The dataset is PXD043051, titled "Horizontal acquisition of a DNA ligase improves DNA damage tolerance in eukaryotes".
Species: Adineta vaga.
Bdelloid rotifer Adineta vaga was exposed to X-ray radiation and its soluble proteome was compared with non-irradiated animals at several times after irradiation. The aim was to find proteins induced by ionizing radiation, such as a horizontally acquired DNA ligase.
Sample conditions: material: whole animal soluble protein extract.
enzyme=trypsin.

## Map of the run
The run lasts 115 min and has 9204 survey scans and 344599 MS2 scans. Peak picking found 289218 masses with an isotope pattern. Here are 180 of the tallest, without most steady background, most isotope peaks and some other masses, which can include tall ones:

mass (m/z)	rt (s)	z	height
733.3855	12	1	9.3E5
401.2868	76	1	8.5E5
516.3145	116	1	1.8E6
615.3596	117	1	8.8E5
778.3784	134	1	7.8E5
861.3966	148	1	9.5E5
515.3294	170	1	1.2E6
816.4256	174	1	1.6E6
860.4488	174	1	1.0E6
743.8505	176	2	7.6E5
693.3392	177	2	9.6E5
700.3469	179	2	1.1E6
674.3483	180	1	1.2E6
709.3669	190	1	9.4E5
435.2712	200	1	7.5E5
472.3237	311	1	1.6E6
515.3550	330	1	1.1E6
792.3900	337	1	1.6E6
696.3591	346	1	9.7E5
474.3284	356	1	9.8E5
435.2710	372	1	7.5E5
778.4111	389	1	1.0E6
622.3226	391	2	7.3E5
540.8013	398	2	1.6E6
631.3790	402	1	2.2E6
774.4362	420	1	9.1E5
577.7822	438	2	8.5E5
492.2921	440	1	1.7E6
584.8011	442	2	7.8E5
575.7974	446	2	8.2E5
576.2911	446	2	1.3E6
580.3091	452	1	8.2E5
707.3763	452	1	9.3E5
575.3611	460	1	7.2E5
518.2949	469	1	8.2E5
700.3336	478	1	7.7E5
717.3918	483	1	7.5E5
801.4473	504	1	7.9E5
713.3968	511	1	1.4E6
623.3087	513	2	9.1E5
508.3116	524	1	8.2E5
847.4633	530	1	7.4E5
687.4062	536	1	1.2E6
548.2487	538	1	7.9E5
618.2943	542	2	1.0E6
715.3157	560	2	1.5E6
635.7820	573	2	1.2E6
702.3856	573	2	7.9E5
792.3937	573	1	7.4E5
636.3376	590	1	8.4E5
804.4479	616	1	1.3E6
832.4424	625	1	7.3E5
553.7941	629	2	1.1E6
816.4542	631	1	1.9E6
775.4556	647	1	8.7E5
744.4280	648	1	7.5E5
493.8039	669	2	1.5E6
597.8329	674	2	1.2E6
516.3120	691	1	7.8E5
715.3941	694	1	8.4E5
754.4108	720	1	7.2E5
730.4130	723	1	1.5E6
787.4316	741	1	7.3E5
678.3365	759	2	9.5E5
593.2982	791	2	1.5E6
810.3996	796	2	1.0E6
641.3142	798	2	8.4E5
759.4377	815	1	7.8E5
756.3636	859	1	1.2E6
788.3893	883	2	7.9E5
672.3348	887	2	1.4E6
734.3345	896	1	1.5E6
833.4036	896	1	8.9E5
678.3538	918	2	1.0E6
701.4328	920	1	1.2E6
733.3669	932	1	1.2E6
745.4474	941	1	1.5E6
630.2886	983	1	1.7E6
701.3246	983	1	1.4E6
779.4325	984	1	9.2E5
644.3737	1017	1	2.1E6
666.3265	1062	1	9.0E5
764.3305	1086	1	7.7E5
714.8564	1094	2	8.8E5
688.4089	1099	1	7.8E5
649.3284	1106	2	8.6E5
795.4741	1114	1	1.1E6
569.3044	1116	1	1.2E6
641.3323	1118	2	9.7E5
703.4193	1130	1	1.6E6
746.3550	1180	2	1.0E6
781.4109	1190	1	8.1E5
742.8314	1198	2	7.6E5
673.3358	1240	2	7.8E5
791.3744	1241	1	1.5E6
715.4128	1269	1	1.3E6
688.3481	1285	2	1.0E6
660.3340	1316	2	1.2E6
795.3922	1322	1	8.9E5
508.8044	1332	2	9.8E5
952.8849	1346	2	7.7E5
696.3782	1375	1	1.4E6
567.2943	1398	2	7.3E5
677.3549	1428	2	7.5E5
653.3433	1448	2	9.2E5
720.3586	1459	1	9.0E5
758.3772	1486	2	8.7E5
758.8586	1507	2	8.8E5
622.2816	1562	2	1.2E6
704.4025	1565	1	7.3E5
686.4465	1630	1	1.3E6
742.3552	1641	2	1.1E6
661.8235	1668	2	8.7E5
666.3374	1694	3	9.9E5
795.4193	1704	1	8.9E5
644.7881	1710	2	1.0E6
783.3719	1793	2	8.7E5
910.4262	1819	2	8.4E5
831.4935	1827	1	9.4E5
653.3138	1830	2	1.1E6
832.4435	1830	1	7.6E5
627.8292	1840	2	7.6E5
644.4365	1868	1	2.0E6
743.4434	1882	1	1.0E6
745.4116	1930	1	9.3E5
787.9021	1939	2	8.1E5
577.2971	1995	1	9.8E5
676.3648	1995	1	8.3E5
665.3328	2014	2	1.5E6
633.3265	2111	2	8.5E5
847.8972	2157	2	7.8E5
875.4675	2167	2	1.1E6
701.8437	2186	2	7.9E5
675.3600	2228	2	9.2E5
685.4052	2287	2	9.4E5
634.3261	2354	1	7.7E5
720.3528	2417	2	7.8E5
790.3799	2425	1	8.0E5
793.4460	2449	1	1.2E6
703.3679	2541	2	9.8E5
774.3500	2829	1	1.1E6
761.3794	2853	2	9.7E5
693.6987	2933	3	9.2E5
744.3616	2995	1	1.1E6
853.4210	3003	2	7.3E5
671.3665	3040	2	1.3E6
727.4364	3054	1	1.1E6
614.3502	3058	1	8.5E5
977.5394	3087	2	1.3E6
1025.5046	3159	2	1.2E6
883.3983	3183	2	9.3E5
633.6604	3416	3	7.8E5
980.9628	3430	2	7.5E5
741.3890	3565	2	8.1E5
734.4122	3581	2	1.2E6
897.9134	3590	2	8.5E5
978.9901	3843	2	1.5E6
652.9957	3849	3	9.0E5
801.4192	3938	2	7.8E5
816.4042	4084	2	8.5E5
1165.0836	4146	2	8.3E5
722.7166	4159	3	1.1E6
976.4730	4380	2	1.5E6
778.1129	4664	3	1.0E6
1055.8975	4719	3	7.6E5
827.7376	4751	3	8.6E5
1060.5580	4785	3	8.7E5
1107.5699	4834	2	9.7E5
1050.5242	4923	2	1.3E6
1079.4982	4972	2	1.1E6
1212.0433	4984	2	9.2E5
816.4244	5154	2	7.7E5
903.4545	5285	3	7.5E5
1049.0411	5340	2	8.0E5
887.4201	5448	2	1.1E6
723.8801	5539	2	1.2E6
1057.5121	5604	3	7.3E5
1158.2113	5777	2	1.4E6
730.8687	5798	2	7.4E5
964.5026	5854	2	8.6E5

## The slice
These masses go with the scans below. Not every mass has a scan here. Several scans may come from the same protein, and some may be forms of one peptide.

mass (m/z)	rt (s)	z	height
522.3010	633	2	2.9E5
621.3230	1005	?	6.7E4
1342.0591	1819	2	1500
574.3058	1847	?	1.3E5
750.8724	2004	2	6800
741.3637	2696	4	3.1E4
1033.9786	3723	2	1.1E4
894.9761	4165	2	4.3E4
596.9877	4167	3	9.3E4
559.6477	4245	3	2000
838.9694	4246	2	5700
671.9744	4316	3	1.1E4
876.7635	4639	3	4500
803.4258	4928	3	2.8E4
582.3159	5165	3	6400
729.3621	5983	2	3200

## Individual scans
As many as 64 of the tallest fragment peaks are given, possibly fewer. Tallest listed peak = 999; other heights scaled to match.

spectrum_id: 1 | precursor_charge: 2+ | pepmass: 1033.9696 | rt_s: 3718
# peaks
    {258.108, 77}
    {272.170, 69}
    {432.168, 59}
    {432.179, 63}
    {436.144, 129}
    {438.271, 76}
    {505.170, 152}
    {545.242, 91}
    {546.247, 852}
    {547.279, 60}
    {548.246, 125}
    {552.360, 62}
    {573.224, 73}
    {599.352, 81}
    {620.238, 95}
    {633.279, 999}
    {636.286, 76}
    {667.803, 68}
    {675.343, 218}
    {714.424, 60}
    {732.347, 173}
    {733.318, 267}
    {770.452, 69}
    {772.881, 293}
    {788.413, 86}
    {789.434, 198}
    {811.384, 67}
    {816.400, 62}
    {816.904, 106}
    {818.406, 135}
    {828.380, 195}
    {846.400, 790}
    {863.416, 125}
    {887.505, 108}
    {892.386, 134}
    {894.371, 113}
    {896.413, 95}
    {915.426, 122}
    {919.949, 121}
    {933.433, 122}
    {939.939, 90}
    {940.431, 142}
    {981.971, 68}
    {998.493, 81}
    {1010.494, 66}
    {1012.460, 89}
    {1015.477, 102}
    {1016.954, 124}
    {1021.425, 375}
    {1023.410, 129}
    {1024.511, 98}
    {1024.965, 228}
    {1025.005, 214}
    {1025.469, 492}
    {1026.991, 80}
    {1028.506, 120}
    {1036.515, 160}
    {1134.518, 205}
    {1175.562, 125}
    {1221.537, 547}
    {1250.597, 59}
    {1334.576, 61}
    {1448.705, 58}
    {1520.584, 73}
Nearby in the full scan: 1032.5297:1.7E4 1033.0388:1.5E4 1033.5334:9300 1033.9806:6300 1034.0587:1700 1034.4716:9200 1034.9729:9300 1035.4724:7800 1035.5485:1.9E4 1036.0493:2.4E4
Marked peaks:
y4 546.247
y5 633.279
y6 732.347
y7 892.386
y8 1021.425
y9 1134.518
y10 1221.537
y11++ 667.803
y13++ 772.881
y14++ 816.400
y15++ 896.413
y16++ 939.939
b4 436.144
b6 620.238
b7 733.318
b8 846.400
b9 933.433
b11 1175.562
y3-NH3 432.168
b3-H2O 258.108
b5-H2O 505.170
b8-H2O 828.380
b9-H2O 915.426
b10-H2O 1028.506
a8 818.406
prec-H2O++ 1024.965
prec-NH3++ 1025.469
y14++ isotope 816.904
Peptide call: STSC[Carbamidomethyl]SPLISLEC[Carbamidomethyl]VSPC[Carbamidomethyl]NR
Confidence in the match: 0.99
From: WD repeat-containing protein 37 (IZO911_LOCUS29370, A0A814Y510, Adineta steineri)

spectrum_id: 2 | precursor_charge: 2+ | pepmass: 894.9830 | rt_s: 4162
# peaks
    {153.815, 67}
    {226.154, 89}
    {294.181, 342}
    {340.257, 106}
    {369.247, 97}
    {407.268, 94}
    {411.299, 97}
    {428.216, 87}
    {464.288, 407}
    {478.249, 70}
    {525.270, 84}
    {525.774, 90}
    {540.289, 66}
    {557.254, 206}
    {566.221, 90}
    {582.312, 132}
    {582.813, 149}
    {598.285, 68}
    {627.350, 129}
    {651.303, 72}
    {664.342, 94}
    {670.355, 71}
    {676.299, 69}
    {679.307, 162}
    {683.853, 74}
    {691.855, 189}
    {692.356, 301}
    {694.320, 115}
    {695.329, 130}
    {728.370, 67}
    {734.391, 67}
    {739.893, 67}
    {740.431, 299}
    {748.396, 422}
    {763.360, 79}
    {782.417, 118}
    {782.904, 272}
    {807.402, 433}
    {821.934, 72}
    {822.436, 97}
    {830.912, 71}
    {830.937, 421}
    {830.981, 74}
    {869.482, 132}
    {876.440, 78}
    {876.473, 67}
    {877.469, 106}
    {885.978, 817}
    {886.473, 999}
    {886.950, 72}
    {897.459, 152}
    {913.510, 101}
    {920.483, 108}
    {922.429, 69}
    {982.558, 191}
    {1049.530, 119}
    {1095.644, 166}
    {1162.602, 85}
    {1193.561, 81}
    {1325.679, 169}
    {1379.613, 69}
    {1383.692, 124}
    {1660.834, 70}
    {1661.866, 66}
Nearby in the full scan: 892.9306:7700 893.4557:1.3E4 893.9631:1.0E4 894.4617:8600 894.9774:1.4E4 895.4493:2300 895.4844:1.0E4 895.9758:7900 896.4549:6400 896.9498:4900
Marked peaks:
y2 294.181
y3 407.268
y4 464.288
y5 627.350
y6 740.431
y13++ 782.417
y14 1660.834
y14++ 830.937
b2 226.154
b4 428.216
b9 1049.530
b9++ 525.270
b10 1162.602
b11 1325.679
b12++ 691.855
b13++ 748.396
b14++ 821.934
y14-NH3++ 822.436
b13-NH3++ 739.893
prec-H2O++ 885.978
prec-NH3++ 886.473
b9++ isotope 525.774
b12++ isotope 692.356
Peptide call: KPSDDQLLKLYGLFK, carrying an aluminium ion in place of three protons (+23.958 Da) at an undetermined site
Confidence in the match: 0.90
From: ACB domain-containing protein (XAT740_LOCUS18097, A0A814NSK2, Adineta ricciae)

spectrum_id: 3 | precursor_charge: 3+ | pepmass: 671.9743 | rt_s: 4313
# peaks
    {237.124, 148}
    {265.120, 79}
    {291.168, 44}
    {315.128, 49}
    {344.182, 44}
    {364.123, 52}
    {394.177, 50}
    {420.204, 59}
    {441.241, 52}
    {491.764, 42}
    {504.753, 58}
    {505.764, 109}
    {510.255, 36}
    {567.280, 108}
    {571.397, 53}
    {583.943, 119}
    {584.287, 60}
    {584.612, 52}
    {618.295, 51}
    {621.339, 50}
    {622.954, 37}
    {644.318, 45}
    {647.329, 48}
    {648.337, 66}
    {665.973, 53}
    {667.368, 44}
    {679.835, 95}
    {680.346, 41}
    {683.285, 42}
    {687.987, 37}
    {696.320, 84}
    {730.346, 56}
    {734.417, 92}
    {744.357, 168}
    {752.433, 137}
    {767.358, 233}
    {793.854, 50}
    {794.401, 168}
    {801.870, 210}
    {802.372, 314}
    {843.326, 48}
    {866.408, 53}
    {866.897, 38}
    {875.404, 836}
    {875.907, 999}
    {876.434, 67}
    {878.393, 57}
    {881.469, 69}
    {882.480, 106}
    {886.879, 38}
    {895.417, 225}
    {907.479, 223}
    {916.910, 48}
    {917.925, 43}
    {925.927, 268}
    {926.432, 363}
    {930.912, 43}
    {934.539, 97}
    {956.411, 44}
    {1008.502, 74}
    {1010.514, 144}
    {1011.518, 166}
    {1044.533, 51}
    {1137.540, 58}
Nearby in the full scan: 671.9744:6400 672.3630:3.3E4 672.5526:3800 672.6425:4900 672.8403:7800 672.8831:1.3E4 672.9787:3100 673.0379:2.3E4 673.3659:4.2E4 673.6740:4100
Marked peaks:
y3 420.204
y5 647.329
y6 794.401
y7 907.479
y8 1044.533
y10++ 644.318
y11++ 679.835
y12++ 744.357
y13++ 801.870
y14++ 875.404
y14+++ 583.943
y15++ 925.927
b2 265.120
y14-NH3++ 866.897
b3-H2O 394.177
a2 237.124
prec-H2O+++ 665.973
internal-AQD 315.128
y13++ isotope 802.372
y14++ isotope 875.907
y15++ isotope 926.432
Peptide call: YTFDEAQDHIFNLMNR
Confidence in the match: 0.99
From: Regulator of G-protein signaling 7 (EDS130_LOCUS30553, A0A815DLP6, Adineta ricciae)

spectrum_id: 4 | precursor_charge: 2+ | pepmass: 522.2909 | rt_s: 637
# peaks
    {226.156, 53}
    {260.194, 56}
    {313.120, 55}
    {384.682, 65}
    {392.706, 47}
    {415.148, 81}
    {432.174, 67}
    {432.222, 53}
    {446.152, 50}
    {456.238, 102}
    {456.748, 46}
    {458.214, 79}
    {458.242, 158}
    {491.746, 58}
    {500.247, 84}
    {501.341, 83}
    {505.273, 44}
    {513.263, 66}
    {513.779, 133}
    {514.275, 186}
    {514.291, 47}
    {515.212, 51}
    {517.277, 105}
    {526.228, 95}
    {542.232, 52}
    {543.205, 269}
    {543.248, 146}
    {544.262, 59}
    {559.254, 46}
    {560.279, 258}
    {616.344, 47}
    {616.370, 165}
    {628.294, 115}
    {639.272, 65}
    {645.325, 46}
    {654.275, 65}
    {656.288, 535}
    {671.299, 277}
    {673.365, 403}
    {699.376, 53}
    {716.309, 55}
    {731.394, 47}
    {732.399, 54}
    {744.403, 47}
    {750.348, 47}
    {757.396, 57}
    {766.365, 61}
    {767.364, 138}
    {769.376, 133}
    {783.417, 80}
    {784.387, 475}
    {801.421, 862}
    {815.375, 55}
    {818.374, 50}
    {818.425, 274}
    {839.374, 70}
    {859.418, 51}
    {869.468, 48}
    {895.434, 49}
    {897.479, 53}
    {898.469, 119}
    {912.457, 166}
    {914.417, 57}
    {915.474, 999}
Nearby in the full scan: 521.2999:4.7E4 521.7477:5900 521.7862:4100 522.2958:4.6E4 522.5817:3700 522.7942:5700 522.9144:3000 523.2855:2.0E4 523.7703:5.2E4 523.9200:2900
Marked peaks:
y2 260.194
y4 501.341
y5 616.370
y6 731.394
y7 818.425
y8 915.474
y8++ 458.242
b2 226.156
b5 543.248
b6 671.299
b7 784.387
b8 897.479
y8-NH3 898.469
b6-NH3 654.275
b7-H2O 766.365
b7-NH3 767.364
prec-NH3++ 513.779
internal-PSDD 415.148
internal-SDDQ 446.152
internal-PSDDQ 543.205
internal-PSDDQL 656.288
Peptide call: KPSDDQLLK
Confidence in the match: 0.99
From: ACB domain-containing protein (XAT740_LOCUS18097, A0A814NSK2, Adineta ricciae)

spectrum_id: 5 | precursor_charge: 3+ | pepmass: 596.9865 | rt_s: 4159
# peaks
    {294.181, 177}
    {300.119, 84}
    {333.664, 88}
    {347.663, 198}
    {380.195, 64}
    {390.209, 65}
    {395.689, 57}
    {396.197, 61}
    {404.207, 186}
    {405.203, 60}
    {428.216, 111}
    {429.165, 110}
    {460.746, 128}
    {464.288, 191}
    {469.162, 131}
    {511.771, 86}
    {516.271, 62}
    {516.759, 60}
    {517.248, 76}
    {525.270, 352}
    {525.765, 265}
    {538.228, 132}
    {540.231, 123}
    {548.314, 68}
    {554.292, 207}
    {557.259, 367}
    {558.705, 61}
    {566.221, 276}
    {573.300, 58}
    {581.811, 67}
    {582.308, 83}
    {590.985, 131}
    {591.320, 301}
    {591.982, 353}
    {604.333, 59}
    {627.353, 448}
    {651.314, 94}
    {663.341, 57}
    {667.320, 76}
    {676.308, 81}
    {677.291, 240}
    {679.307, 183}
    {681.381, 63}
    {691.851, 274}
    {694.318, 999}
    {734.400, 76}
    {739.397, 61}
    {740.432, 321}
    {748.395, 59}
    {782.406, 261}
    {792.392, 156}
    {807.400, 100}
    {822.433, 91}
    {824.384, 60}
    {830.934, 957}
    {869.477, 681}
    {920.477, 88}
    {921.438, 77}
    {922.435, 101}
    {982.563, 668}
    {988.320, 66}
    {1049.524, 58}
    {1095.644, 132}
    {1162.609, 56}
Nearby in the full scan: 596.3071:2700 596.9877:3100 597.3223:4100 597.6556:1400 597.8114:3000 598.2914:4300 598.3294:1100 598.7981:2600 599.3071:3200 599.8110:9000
The same neutral mass as scan 2, at another charge and at about the same time. Recurring here: scan 2's b12++, b13++, y2, y4, y5, y6, y13++ and y14++.
Marked peaks:
y2 294.181
y4 464.288
y5 627.353
y6 740.432
y11++ 681.381
y13++ 782.406
y14++ 830.934
y14+++ 554.292
b4 428.216
b8 921.438
b9 1049.524
b9++ 525.270
b10 1162.609
b10++ 581.811
b11++ 663.341
b12++ 691.851
b13++ 748.395
b10-NH3++ 573.300
prec-H2O+++ 590.985
prec-NH3+++ 591.320
internal-PSD 300.119
b10++ isotope 582.308
Peptide call: KPSDDQLLKLYGLFK and an aluminium ion in place of three protons (+23.958 Da), position not fixed by the fragments
Confidence in the match: 0.90
From: ACB domain-containing protein (XAT740_LOCUS18097, A0A814NSK2, Adineta ricciae)

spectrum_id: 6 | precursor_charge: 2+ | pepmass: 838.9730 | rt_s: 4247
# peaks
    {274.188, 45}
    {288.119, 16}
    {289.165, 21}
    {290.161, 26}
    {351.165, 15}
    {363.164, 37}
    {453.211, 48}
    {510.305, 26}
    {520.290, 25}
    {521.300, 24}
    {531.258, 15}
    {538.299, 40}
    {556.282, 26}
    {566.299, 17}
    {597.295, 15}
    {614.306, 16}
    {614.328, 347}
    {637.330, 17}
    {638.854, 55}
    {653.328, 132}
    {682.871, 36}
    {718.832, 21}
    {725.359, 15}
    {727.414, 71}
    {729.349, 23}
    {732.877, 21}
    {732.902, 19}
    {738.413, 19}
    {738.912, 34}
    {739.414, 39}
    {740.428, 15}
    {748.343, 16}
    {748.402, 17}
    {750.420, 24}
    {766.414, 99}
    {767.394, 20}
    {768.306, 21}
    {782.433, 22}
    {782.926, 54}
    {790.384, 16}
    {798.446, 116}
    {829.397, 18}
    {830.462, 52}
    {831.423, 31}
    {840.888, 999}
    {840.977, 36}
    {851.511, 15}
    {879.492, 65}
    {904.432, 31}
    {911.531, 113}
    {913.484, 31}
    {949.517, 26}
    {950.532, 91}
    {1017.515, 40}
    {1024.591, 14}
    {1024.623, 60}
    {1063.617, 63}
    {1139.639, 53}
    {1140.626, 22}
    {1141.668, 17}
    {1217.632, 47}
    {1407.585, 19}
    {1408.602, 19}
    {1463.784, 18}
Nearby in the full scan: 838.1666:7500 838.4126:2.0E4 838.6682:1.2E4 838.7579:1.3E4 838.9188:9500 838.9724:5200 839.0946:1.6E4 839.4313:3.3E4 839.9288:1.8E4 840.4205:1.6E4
Marked peaks:
y2 289.165
y5 614.328
y6 727.414
y7 798.446
y8 911.531
y9 1024.623
y10 1139.639
y11++ 638.854
y13++ 738.912
y14++ 782.433
b5 538.299
b6 653.328
b7 766.414
b8 879.492
b9 950.532
b10 1063.617
y5-NH3 597.295
b5-H2O 520.290
b7-H2O 748.402
a5 510.305
a7 738.413
prec-NH3++ 830.462
internal-LSHD 453.211
y13++ isotope 739.414
Peptide call: ISLSHDILAIPLDNR
Confidence in the match: 0.99
From: WD repeat-containing protein 37 (IZO911_LOCUS29370, A0A814Y510, Adineta steineri)

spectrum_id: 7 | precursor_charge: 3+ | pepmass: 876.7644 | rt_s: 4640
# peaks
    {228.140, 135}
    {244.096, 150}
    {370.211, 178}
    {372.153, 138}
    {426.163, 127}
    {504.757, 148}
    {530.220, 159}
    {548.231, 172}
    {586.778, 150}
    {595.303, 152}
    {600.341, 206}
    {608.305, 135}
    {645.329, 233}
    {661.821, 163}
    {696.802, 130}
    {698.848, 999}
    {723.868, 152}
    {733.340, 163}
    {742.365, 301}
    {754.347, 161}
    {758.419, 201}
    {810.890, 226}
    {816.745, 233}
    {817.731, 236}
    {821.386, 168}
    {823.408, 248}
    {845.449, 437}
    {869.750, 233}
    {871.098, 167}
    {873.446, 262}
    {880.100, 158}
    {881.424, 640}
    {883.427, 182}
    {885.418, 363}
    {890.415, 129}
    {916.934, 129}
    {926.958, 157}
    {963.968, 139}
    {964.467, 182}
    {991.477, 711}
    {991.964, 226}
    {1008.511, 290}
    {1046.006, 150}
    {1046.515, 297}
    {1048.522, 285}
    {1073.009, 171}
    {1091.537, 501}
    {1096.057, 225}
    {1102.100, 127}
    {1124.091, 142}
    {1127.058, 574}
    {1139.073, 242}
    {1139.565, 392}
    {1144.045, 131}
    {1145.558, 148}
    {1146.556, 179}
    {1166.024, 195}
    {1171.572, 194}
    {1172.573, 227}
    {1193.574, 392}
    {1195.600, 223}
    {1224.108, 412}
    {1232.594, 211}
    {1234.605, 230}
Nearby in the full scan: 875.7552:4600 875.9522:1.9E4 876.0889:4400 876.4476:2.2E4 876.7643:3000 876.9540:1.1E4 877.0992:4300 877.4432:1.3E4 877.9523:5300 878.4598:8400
Marked peaks:
y5 645.329
y6 758.419
y7 845.449
y8 1008.511
y8++ 504.757
y9 1171.572
y12++ 698.848
y13++ 742.365
b7 885.418
b9 1145.558
b10 1232.594
b14++ 810.890
y8-NH3 991.477
b15-H2O++ 883.427
prec-NH3+++ 871.098
b9 isotope 1146.556
y9 isotope 1172.573
Peptide call: VHEIYNEFLSPGAYYSINIDQR
Confidence in the match: 0.90
From: Regulator of G-protein signaling 7 (EDS130_LOCUS30553, A0A815DLP6, Adineta ricciae)

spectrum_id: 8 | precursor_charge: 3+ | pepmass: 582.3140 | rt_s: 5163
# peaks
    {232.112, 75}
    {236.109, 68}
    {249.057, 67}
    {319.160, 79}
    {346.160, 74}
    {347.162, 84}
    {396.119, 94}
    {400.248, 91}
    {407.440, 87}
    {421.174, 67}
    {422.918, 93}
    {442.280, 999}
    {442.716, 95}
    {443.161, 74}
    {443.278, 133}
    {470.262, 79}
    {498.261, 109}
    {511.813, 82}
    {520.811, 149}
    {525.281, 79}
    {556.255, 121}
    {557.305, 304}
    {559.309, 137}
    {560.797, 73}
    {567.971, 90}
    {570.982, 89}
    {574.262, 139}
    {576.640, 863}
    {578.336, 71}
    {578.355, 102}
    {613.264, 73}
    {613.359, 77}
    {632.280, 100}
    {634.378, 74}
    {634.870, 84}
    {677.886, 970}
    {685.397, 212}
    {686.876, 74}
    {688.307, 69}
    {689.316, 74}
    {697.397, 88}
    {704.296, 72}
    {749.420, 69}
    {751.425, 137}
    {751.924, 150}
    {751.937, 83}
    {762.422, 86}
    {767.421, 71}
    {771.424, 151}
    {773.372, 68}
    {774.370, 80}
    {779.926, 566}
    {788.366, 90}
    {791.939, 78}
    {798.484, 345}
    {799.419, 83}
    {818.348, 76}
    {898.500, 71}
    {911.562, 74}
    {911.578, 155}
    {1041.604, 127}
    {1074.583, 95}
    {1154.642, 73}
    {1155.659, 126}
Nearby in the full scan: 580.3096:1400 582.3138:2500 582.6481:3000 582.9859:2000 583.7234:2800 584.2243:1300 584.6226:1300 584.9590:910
Marked peaks:
y4 442.280
y5 557.305
y6 685.397
y7 798.484
y8 911.562
y9++ 520.811
y10 1154.642
y11++ 634.378
y12++ 677.886
y13++ 751.425
y14++ 779.926
y9-H2O++ 511.813
y14-NH3++ 771.424
b6-NH3 688.307
prec-NH3+++ 576.640
internal-INEL 470.262
y13++ isotope 751.924
Peptide call: WGFSINELLKDPIGR
Confidence in the match: 0.90
From: Regulator of G-protein signaling 7 (EDS130_LOCUS30553, A0A815DLP6, Adineta ricciae)

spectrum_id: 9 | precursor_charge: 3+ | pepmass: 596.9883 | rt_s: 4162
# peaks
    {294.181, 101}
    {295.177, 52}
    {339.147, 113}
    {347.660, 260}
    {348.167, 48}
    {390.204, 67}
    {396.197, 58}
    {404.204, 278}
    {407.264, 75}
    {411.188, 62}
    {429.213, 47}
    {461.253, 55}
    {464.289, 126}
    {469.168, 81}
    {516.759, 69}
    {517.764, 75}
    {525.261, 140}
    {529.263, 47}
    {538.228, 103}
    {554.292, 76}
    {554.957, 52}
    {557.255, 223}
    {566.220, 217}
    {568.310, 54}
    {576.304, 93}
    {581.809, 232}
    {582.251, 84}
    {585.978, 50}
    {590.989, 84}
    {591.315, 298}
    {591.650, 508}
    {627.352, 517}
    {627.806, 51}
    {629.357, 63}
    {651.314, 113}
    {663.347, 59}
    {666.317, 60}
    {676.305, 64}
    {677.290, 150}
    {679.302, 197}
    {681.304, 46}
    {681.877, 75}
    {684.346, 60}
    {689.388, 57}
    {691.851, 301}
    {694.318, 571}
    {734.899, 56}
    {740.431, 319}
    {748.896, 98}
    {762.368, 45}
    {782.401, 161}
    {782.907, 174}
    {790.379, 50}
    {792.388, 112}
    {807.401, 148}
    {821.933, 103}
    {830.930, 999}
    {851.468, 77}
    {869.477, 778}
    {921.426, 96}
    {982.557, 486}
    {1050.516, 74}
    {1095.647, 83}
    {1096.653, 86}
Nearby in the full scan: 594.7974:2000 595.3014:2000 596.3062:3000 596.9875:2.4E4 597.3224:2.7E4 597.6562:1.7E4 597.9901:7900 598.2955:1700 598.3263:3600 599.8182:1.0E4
The same precursor as scan 5 and at about the same time. Shared peaks include that scan's b12++, y2, y4, y5, y6, y13++, y14++ and y14+++.
Marked peaks:
y2 294.181
y3 407.264
y4 464.289
y5 627.352
y6 740.431
y13++ 782.401
y14++ 830.930
y14+++ 554.292
b8 921.426
b9++ 525.261
b10++ 581.809
b11++ 663.347
b12++ 691.851
b14++ 821.933
b3-H2O 295.177
b4-NH3 411.188
b9-NH3++ 516.759
prec-H2O+++ 590.989
prec-NH3+++ 591.315
prec-NH3+++ isotope 591.650
y13++ isotope 782.907
Peptide call: KPSDDQLLKLYGLFK and an aluminium ion in place of three protons (+23.958 Da), position not fixed by the fragments
Confidence in the match: 0.90
From: ACB domain-containing protein (XAT740_LOCUS18097, A0A814NSK2, Adineta ricciae)

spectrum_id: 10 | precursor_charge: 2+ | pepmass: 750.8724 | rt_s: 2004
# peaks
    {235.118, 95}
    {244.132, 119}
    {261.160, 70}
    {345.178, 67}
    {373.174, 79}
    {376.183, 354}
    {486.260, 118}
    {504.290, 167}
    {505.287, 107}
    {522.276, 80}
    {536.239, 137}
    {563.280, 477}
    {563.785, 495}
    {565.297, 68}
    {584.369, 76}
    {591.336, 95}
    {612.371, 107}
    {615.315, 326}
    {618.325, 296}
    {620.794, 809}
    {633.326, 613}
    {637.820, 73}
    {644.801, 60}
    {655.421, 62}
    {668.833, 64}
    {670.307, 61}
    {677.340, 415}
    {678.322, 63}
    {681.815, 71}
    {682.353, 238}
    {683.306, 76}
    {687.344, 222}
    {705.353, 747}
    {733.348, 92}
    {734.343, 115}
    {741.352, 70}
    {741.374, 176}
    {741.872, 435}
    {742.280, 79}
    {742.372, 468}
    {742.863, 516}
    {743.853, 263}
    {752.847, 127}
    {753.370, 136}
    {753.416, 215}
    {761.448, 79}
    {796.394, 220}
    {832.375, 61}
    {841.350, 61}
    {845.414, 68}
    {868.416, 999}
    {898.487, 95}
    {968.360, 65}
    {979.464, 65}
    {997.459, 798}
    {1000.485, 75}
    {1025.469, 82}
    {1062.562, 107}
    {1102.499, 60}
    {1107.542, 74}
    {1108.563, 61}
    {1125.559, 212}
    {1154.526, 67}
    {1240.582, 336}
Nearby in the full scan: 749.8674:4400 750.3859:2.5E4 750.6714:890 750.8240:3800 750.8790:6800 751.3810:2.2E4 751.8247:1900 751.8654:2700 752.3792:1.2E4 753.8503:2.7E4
Marked peaks:
y5 618.325
y6 705.353
y7 868.416
y8 997.459
y9 1125.559
y9++ 563.280
y10 1240.582
y10++ 620.794
y11++ 677.340
b2 261.160
b3 376.183
b5 633.326
b6 796.394
y6-H2O 687.344
y9-H2O 1107.542
b5-H2O 615.315
prec-H2O++ 741.872
internal-DK 244.132
internal-DKE 373.174
internal-LDKE 486.260
internal-DKEY 536.239
y9++ isotope 563.785
prec-H2O++ isotope 742.372
Peptide call: FLDKEYSSENLR
Confidence in the match: 0.99
From: Regulator of G-protein signaling 7 (EDS130_LOCUS30553, A0A815DLP6, Adineta ricciae)

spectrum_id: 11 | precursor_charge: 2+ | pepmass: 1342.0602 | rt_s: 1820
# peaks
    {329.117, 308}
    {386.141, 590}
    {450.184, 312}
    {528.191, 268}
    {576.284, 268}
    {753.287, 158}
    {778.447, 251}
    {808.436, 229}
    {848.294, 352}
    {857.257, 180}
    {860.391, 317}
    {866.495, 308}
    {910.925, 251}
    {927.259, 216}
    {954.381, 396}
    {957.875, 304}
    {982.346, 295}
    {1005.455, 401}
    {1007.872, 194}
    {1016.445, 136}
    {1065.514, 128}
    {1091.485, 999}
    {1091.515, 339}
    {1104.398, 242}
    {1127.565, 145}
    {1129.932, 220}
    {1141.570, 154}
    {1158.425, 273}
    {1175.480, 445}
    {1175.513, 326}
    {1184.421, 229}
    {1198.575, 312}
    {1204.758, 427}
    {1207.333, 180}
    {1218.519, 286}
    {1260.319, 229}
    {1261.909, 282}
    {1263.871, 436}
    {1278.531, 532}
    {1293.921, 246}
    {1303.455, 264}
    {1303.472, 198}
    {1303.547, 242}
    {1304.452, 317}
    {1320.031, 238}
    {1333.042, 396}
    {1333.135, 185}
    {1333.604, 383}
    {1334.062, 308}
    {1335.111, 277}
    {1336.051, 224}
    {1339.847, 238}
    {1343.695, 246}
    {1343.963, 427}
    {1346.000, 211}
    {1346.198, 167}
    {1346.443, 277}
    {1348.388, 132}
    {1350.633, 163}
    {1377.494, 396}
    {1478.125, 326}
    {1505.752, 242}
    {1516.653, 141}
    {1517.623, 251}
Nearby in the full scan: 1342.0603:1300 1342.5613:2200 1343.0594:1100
Marked peaks: no assignments
Peptide call: no confident match

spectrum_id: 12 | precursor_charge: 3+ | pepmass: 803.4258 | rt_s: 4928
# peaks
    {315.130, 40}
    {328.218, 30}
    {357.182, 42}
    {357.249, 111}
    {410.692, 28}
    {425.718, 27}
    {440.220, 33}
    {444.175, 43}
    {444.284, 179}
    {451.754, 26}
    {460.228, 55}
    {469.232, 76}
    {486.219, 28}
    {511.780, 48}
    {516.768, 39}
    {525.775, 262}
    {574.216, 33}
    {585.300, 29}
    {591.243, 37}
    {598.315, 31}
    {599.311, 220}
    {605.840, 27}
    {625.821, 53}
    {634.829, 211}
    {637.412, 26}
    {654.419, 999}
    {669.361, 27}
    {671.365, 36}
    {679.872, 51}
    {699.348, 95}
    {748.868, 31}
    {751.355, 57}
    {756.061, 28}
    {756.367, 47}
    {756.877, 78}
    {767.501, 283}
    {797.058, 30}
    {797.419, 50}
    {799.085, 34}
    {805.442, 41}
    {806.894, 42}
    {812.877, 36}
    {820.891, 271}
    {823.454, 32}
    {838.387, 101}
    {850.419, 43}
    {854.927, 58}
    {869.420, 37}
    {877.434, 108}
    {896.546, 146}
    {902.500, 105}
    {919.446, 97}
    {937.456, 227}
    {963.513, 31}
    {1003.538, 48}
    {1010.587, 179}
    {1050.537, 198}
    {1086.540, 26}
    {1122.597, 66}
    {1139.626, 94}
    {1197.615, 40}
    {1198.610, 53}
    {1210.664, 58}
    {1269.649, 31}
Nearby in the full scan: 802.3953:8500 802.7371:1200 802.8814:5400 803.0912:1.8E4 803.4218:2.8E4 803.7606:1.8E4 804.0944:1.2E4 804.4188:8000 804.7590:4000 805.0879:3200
Marked peaks: no assignments
Peptide call: no confident match

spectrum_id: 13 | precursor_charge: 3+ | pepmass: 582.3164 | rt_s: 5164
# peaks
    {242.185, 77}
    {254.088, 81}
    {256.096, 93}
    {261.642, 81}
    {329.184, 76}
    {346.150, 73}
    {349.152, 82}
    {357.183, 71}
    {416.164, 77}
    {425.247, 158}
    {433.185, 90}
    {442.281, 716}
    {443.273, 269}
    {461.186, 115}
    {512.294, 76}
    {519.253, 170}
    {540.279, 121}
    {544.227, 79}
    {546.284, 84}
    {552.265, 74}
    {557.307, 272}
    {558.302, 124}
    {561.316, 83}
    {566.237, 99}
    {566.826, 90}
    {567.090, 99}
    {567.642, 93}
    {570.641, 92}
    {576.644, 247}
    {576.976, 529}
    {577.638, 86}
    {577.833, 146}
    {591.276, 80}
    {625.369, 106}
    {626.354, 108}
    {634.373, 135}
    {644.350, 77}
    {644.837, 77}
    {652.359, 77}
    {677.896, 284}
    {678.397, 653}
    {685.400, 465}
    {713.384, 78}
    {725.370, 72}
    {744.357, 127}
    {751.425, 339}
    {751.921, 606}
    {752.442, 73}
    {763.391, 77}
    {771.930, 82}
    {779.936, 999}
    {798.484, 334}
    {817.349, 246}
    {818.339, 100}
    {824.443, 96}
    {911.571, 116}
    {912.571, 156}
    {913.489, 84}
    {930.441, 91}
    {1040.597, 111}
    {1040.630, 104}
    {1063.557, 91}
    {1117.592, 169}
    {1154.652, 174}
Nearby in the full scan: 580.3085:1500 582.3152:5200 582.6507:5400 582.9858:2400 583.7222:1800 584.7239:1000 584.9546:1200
The same precursor as scan 8 and at about the same time. Shared peaks include that scan's y6, y7, y8, y10, y11++, y12++, y13++ and y14++.
Marked peaks:
y4 442.281
y5 557.307
y6 685.400
y7 798.484
y8 911.571
y10 1154.652
y10++ 577.833
y11++ 634.373
y12++ 677.896
y13++ 751.425
y14++ 779.936
y4-NH3 425.247
y5-NH3 540.279
y9-NH3++ 512.294
y11-H2O++ 625.369
b7-NH3 817.349
b8-NH3 930.441
prec-NH3+++ 576.644
internal-LK 242.185
y13++ isotope 751.921
Peptide call: WGFSINELLKDPIGR
Confidence in the match: 0.99
From: Regulator of G-protein signaling 7 (EDS130_LOCUS30553, A0A815DLP6, Adineta ricciae)

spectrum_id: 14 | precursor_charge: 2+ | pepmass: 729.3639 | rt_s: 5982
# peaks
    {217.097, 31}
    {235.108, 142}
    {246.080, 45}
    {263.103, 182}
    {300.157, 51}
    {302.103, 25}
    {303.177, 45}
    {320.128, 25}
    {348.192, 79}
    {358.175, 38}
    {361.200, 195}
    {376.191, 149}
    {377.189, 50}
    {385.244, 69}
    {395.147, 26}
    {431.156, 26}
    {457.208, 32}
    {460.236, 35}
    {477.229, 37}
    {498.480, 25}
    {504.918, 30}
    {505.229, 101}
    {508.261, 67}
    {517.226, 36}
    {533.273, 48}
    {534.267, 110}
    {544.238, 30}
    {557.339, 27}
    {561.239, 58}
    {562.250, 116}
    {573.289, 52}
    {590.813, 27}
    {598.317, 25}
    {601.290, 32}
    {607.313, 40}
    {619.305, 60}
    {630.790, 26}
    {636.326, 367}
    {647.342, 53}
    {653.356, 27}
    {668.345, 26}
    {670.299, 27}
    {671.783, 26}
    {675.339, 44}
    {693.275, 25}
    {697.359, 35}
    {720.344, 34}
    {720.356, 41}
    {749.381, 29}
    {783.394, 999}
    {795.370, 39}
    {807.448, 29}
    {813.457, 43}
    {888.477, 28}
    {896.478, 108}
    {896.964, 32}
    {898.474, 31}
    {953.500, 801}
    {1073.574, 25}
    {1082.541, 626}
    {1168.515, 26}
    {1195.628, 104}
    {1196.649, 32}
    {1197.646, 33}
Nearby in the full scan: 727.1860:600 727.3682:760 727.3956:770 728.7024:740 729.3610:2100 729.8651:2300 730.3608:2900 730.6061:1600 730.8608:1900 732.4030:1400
Marked peaks:
y2 361.200
y4 636.326
y5 783.394
y6 896.478
y7 953.500
y8 1082.541
y9 1195.628
y9++ 598.317
b2 263.103
b3 376.191
b4 505.229
b5 562.250
b6 675.339
y4-NH3 619.305
b3-H2O 358.175
b5-H2O 544.238
a2 235.108
a3 348.192
a6 647.342
prec-H2O++ 720.356
internal-LEG 300.157
Peptide call: DFLEGIFQFWR
Confidence in the match: 0.99
From: Dynein assembly factor 3, axonemal (XAT740_LOCUS22842, A0A814VBQ8, Adineta ricciae)

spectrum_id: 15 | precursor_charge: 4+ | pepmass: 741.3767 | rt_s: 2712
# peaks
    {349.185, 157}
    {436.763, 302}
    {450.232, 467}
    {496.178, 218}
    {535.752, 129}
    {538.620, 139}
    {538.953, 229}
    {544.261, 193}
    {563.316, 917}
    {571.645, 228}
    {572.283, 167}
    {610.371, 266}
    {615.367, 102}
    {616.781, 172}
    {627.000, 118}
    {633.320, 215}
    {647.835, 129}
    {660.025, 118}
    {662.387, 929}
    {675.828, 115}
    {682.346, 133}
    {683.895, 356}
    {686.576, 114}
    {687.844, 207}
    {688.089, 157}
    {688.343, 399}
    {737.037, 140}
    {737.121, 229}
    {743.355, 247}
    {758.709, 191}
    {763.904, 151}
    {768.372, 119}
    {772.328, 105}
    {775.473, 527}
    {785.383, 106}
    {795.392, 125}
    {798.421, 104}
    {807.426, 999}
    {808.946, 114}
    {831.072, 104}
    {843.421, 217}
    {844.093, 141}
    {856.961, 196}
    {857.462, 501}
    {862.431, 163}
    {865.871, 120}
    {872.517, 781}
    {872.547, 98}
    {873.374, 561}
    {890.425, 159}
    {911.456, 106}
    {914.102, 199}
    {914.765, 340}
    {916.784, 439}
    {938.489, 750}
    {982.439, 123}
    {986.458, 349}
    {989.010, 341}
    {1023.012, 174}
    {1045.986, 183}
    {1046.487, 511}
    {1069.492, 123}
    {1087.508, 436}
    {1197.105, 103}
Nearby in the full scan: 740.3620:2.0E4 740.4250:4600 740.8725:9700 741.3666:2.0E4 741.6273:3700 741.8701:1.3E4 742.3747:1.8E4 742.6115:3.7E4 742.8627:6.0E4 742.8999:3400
Marked peaks:
y3 349.185
y4 450.232
y5 563.316
y6 662.387
y7 775.473
y8 872.517
y8++ 436.763
y11++ 615.367
y12++ 683.895
y13++ 763.904
y14++ 807.426
y14+++ 538.620
y15++ 856.961
y15+++ 571.645
y16++ 938.489
y17++ 989.010
y22+++ 843.421
y23+++ 862.431
y24+++ 916.784
y24++++ 687.844
b5 572.283
b8 873.374
b9 986.458
b10 1087.508
b10++ 544.261
b18++ 1045.986
y14-H2O++ 798.421
b10-H2O 1069.492
b11-H2O++ 616.781
prec-NH3++++ 737.121
y14+++ isotope 538.953
y24++++ isotope 688.089
y24++++ 2nd isotope 688.343
Peptide call: TLYGHDGELTYVSC[Carbamidomethyl]HQTKPLVITSSR
Confidence in the match: 0.99
From: WD repeat-containing protein 37 (IZO911_LOCUS29370, A0A814Y510, Adineta steineri)

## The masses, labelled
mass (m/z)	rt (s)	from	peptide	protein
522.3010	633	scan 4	KPSDDQLLK	ACB domain-containing protein (A0A814NSK2)
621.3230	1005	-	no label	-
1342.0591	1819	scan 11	no label	-
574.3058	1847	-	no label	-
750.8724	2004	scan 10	FLDKEYSSENLR	Regulator of G-protein signaling 7 (A0A815DLP6)
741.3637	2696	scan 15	TLYGHDGELTYVSC[Carbamidomethyl]HQTKPLVITSSR	WD repeat-containing protein 37 (A0A814Y510)
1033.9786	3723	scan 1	STSC[Carbamidomethyl]SPLISLEC[Carbamidomethyl]VSPC[Carbamidomethyl]NR	WD repeat-containing protein 37 (A0A814Y510)
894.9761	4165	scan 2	KPSDDQLLKLYGLFK with an aluminium ion in place of three protons (+23.958 Da) (unlocalised)	ACB domain-containing protein (A0A814NSK2)
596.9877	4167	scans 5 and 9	KPSDDQLLKLYGLFK plus an aluminium ion in place of three protons (+23.958 Da), site not determined	ACB domain-containing protein (A0A814NSK2)
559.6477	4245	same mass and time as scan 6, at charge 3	ISLSHDILAIPLDNR	WD repeat-containing protein 37 (A0A814Y510)
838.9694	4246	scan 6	ISLSHDILAIPLDNR	WD repeat-containing protein 37 (A0A814Y510)
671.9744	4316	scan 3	YTFDEAQDHIFNLMNR	Regulator of G-protein signaling 7 (A0A815DLP6)
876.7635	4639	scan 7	VHEIYNEFLSPGAYYSINIDQR	Regulator of G-protein signaling 7 (A0A815DLP6)
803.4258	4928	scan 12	no label	-
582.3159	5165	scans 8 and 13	WGFSINELLKDPIGR	Regulator of G-protein signaling 7 (A0A815DLP6)
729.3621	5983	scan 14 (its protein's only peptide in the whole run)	DFLEGIFQFWR	Dynein assembly factor 3, axonemal (A0A814VBQ8) (rests on one peptide)

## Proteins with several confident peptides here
- Scans 1, 6 and 15: 3 peptides of WD repeat-containing protein 37 (IZO911_LOCUS29370, A0A814Y510, Adineta steineri). These scans cover residues 278-303 and 356-388 of its 529 residues.
- Scans 2, 4, 5 and 9: 2 peptides of ACB domain-containing protein (XAT740_LOCUS18097, A0A814NSK2, Adineta ricciae). These scans cover residues 1956-1970 of its 2021 residues.
- Scans 3, 7, 8, 10 and 13: 4 peptides of Regulator of G-protein signaling 7 (EDS130_LOCUS30553, A0A815DLP6, Adineta ricciae). These scans cover residues 438-452, 458-469, 490-511 and 527-542 of its 608 residues.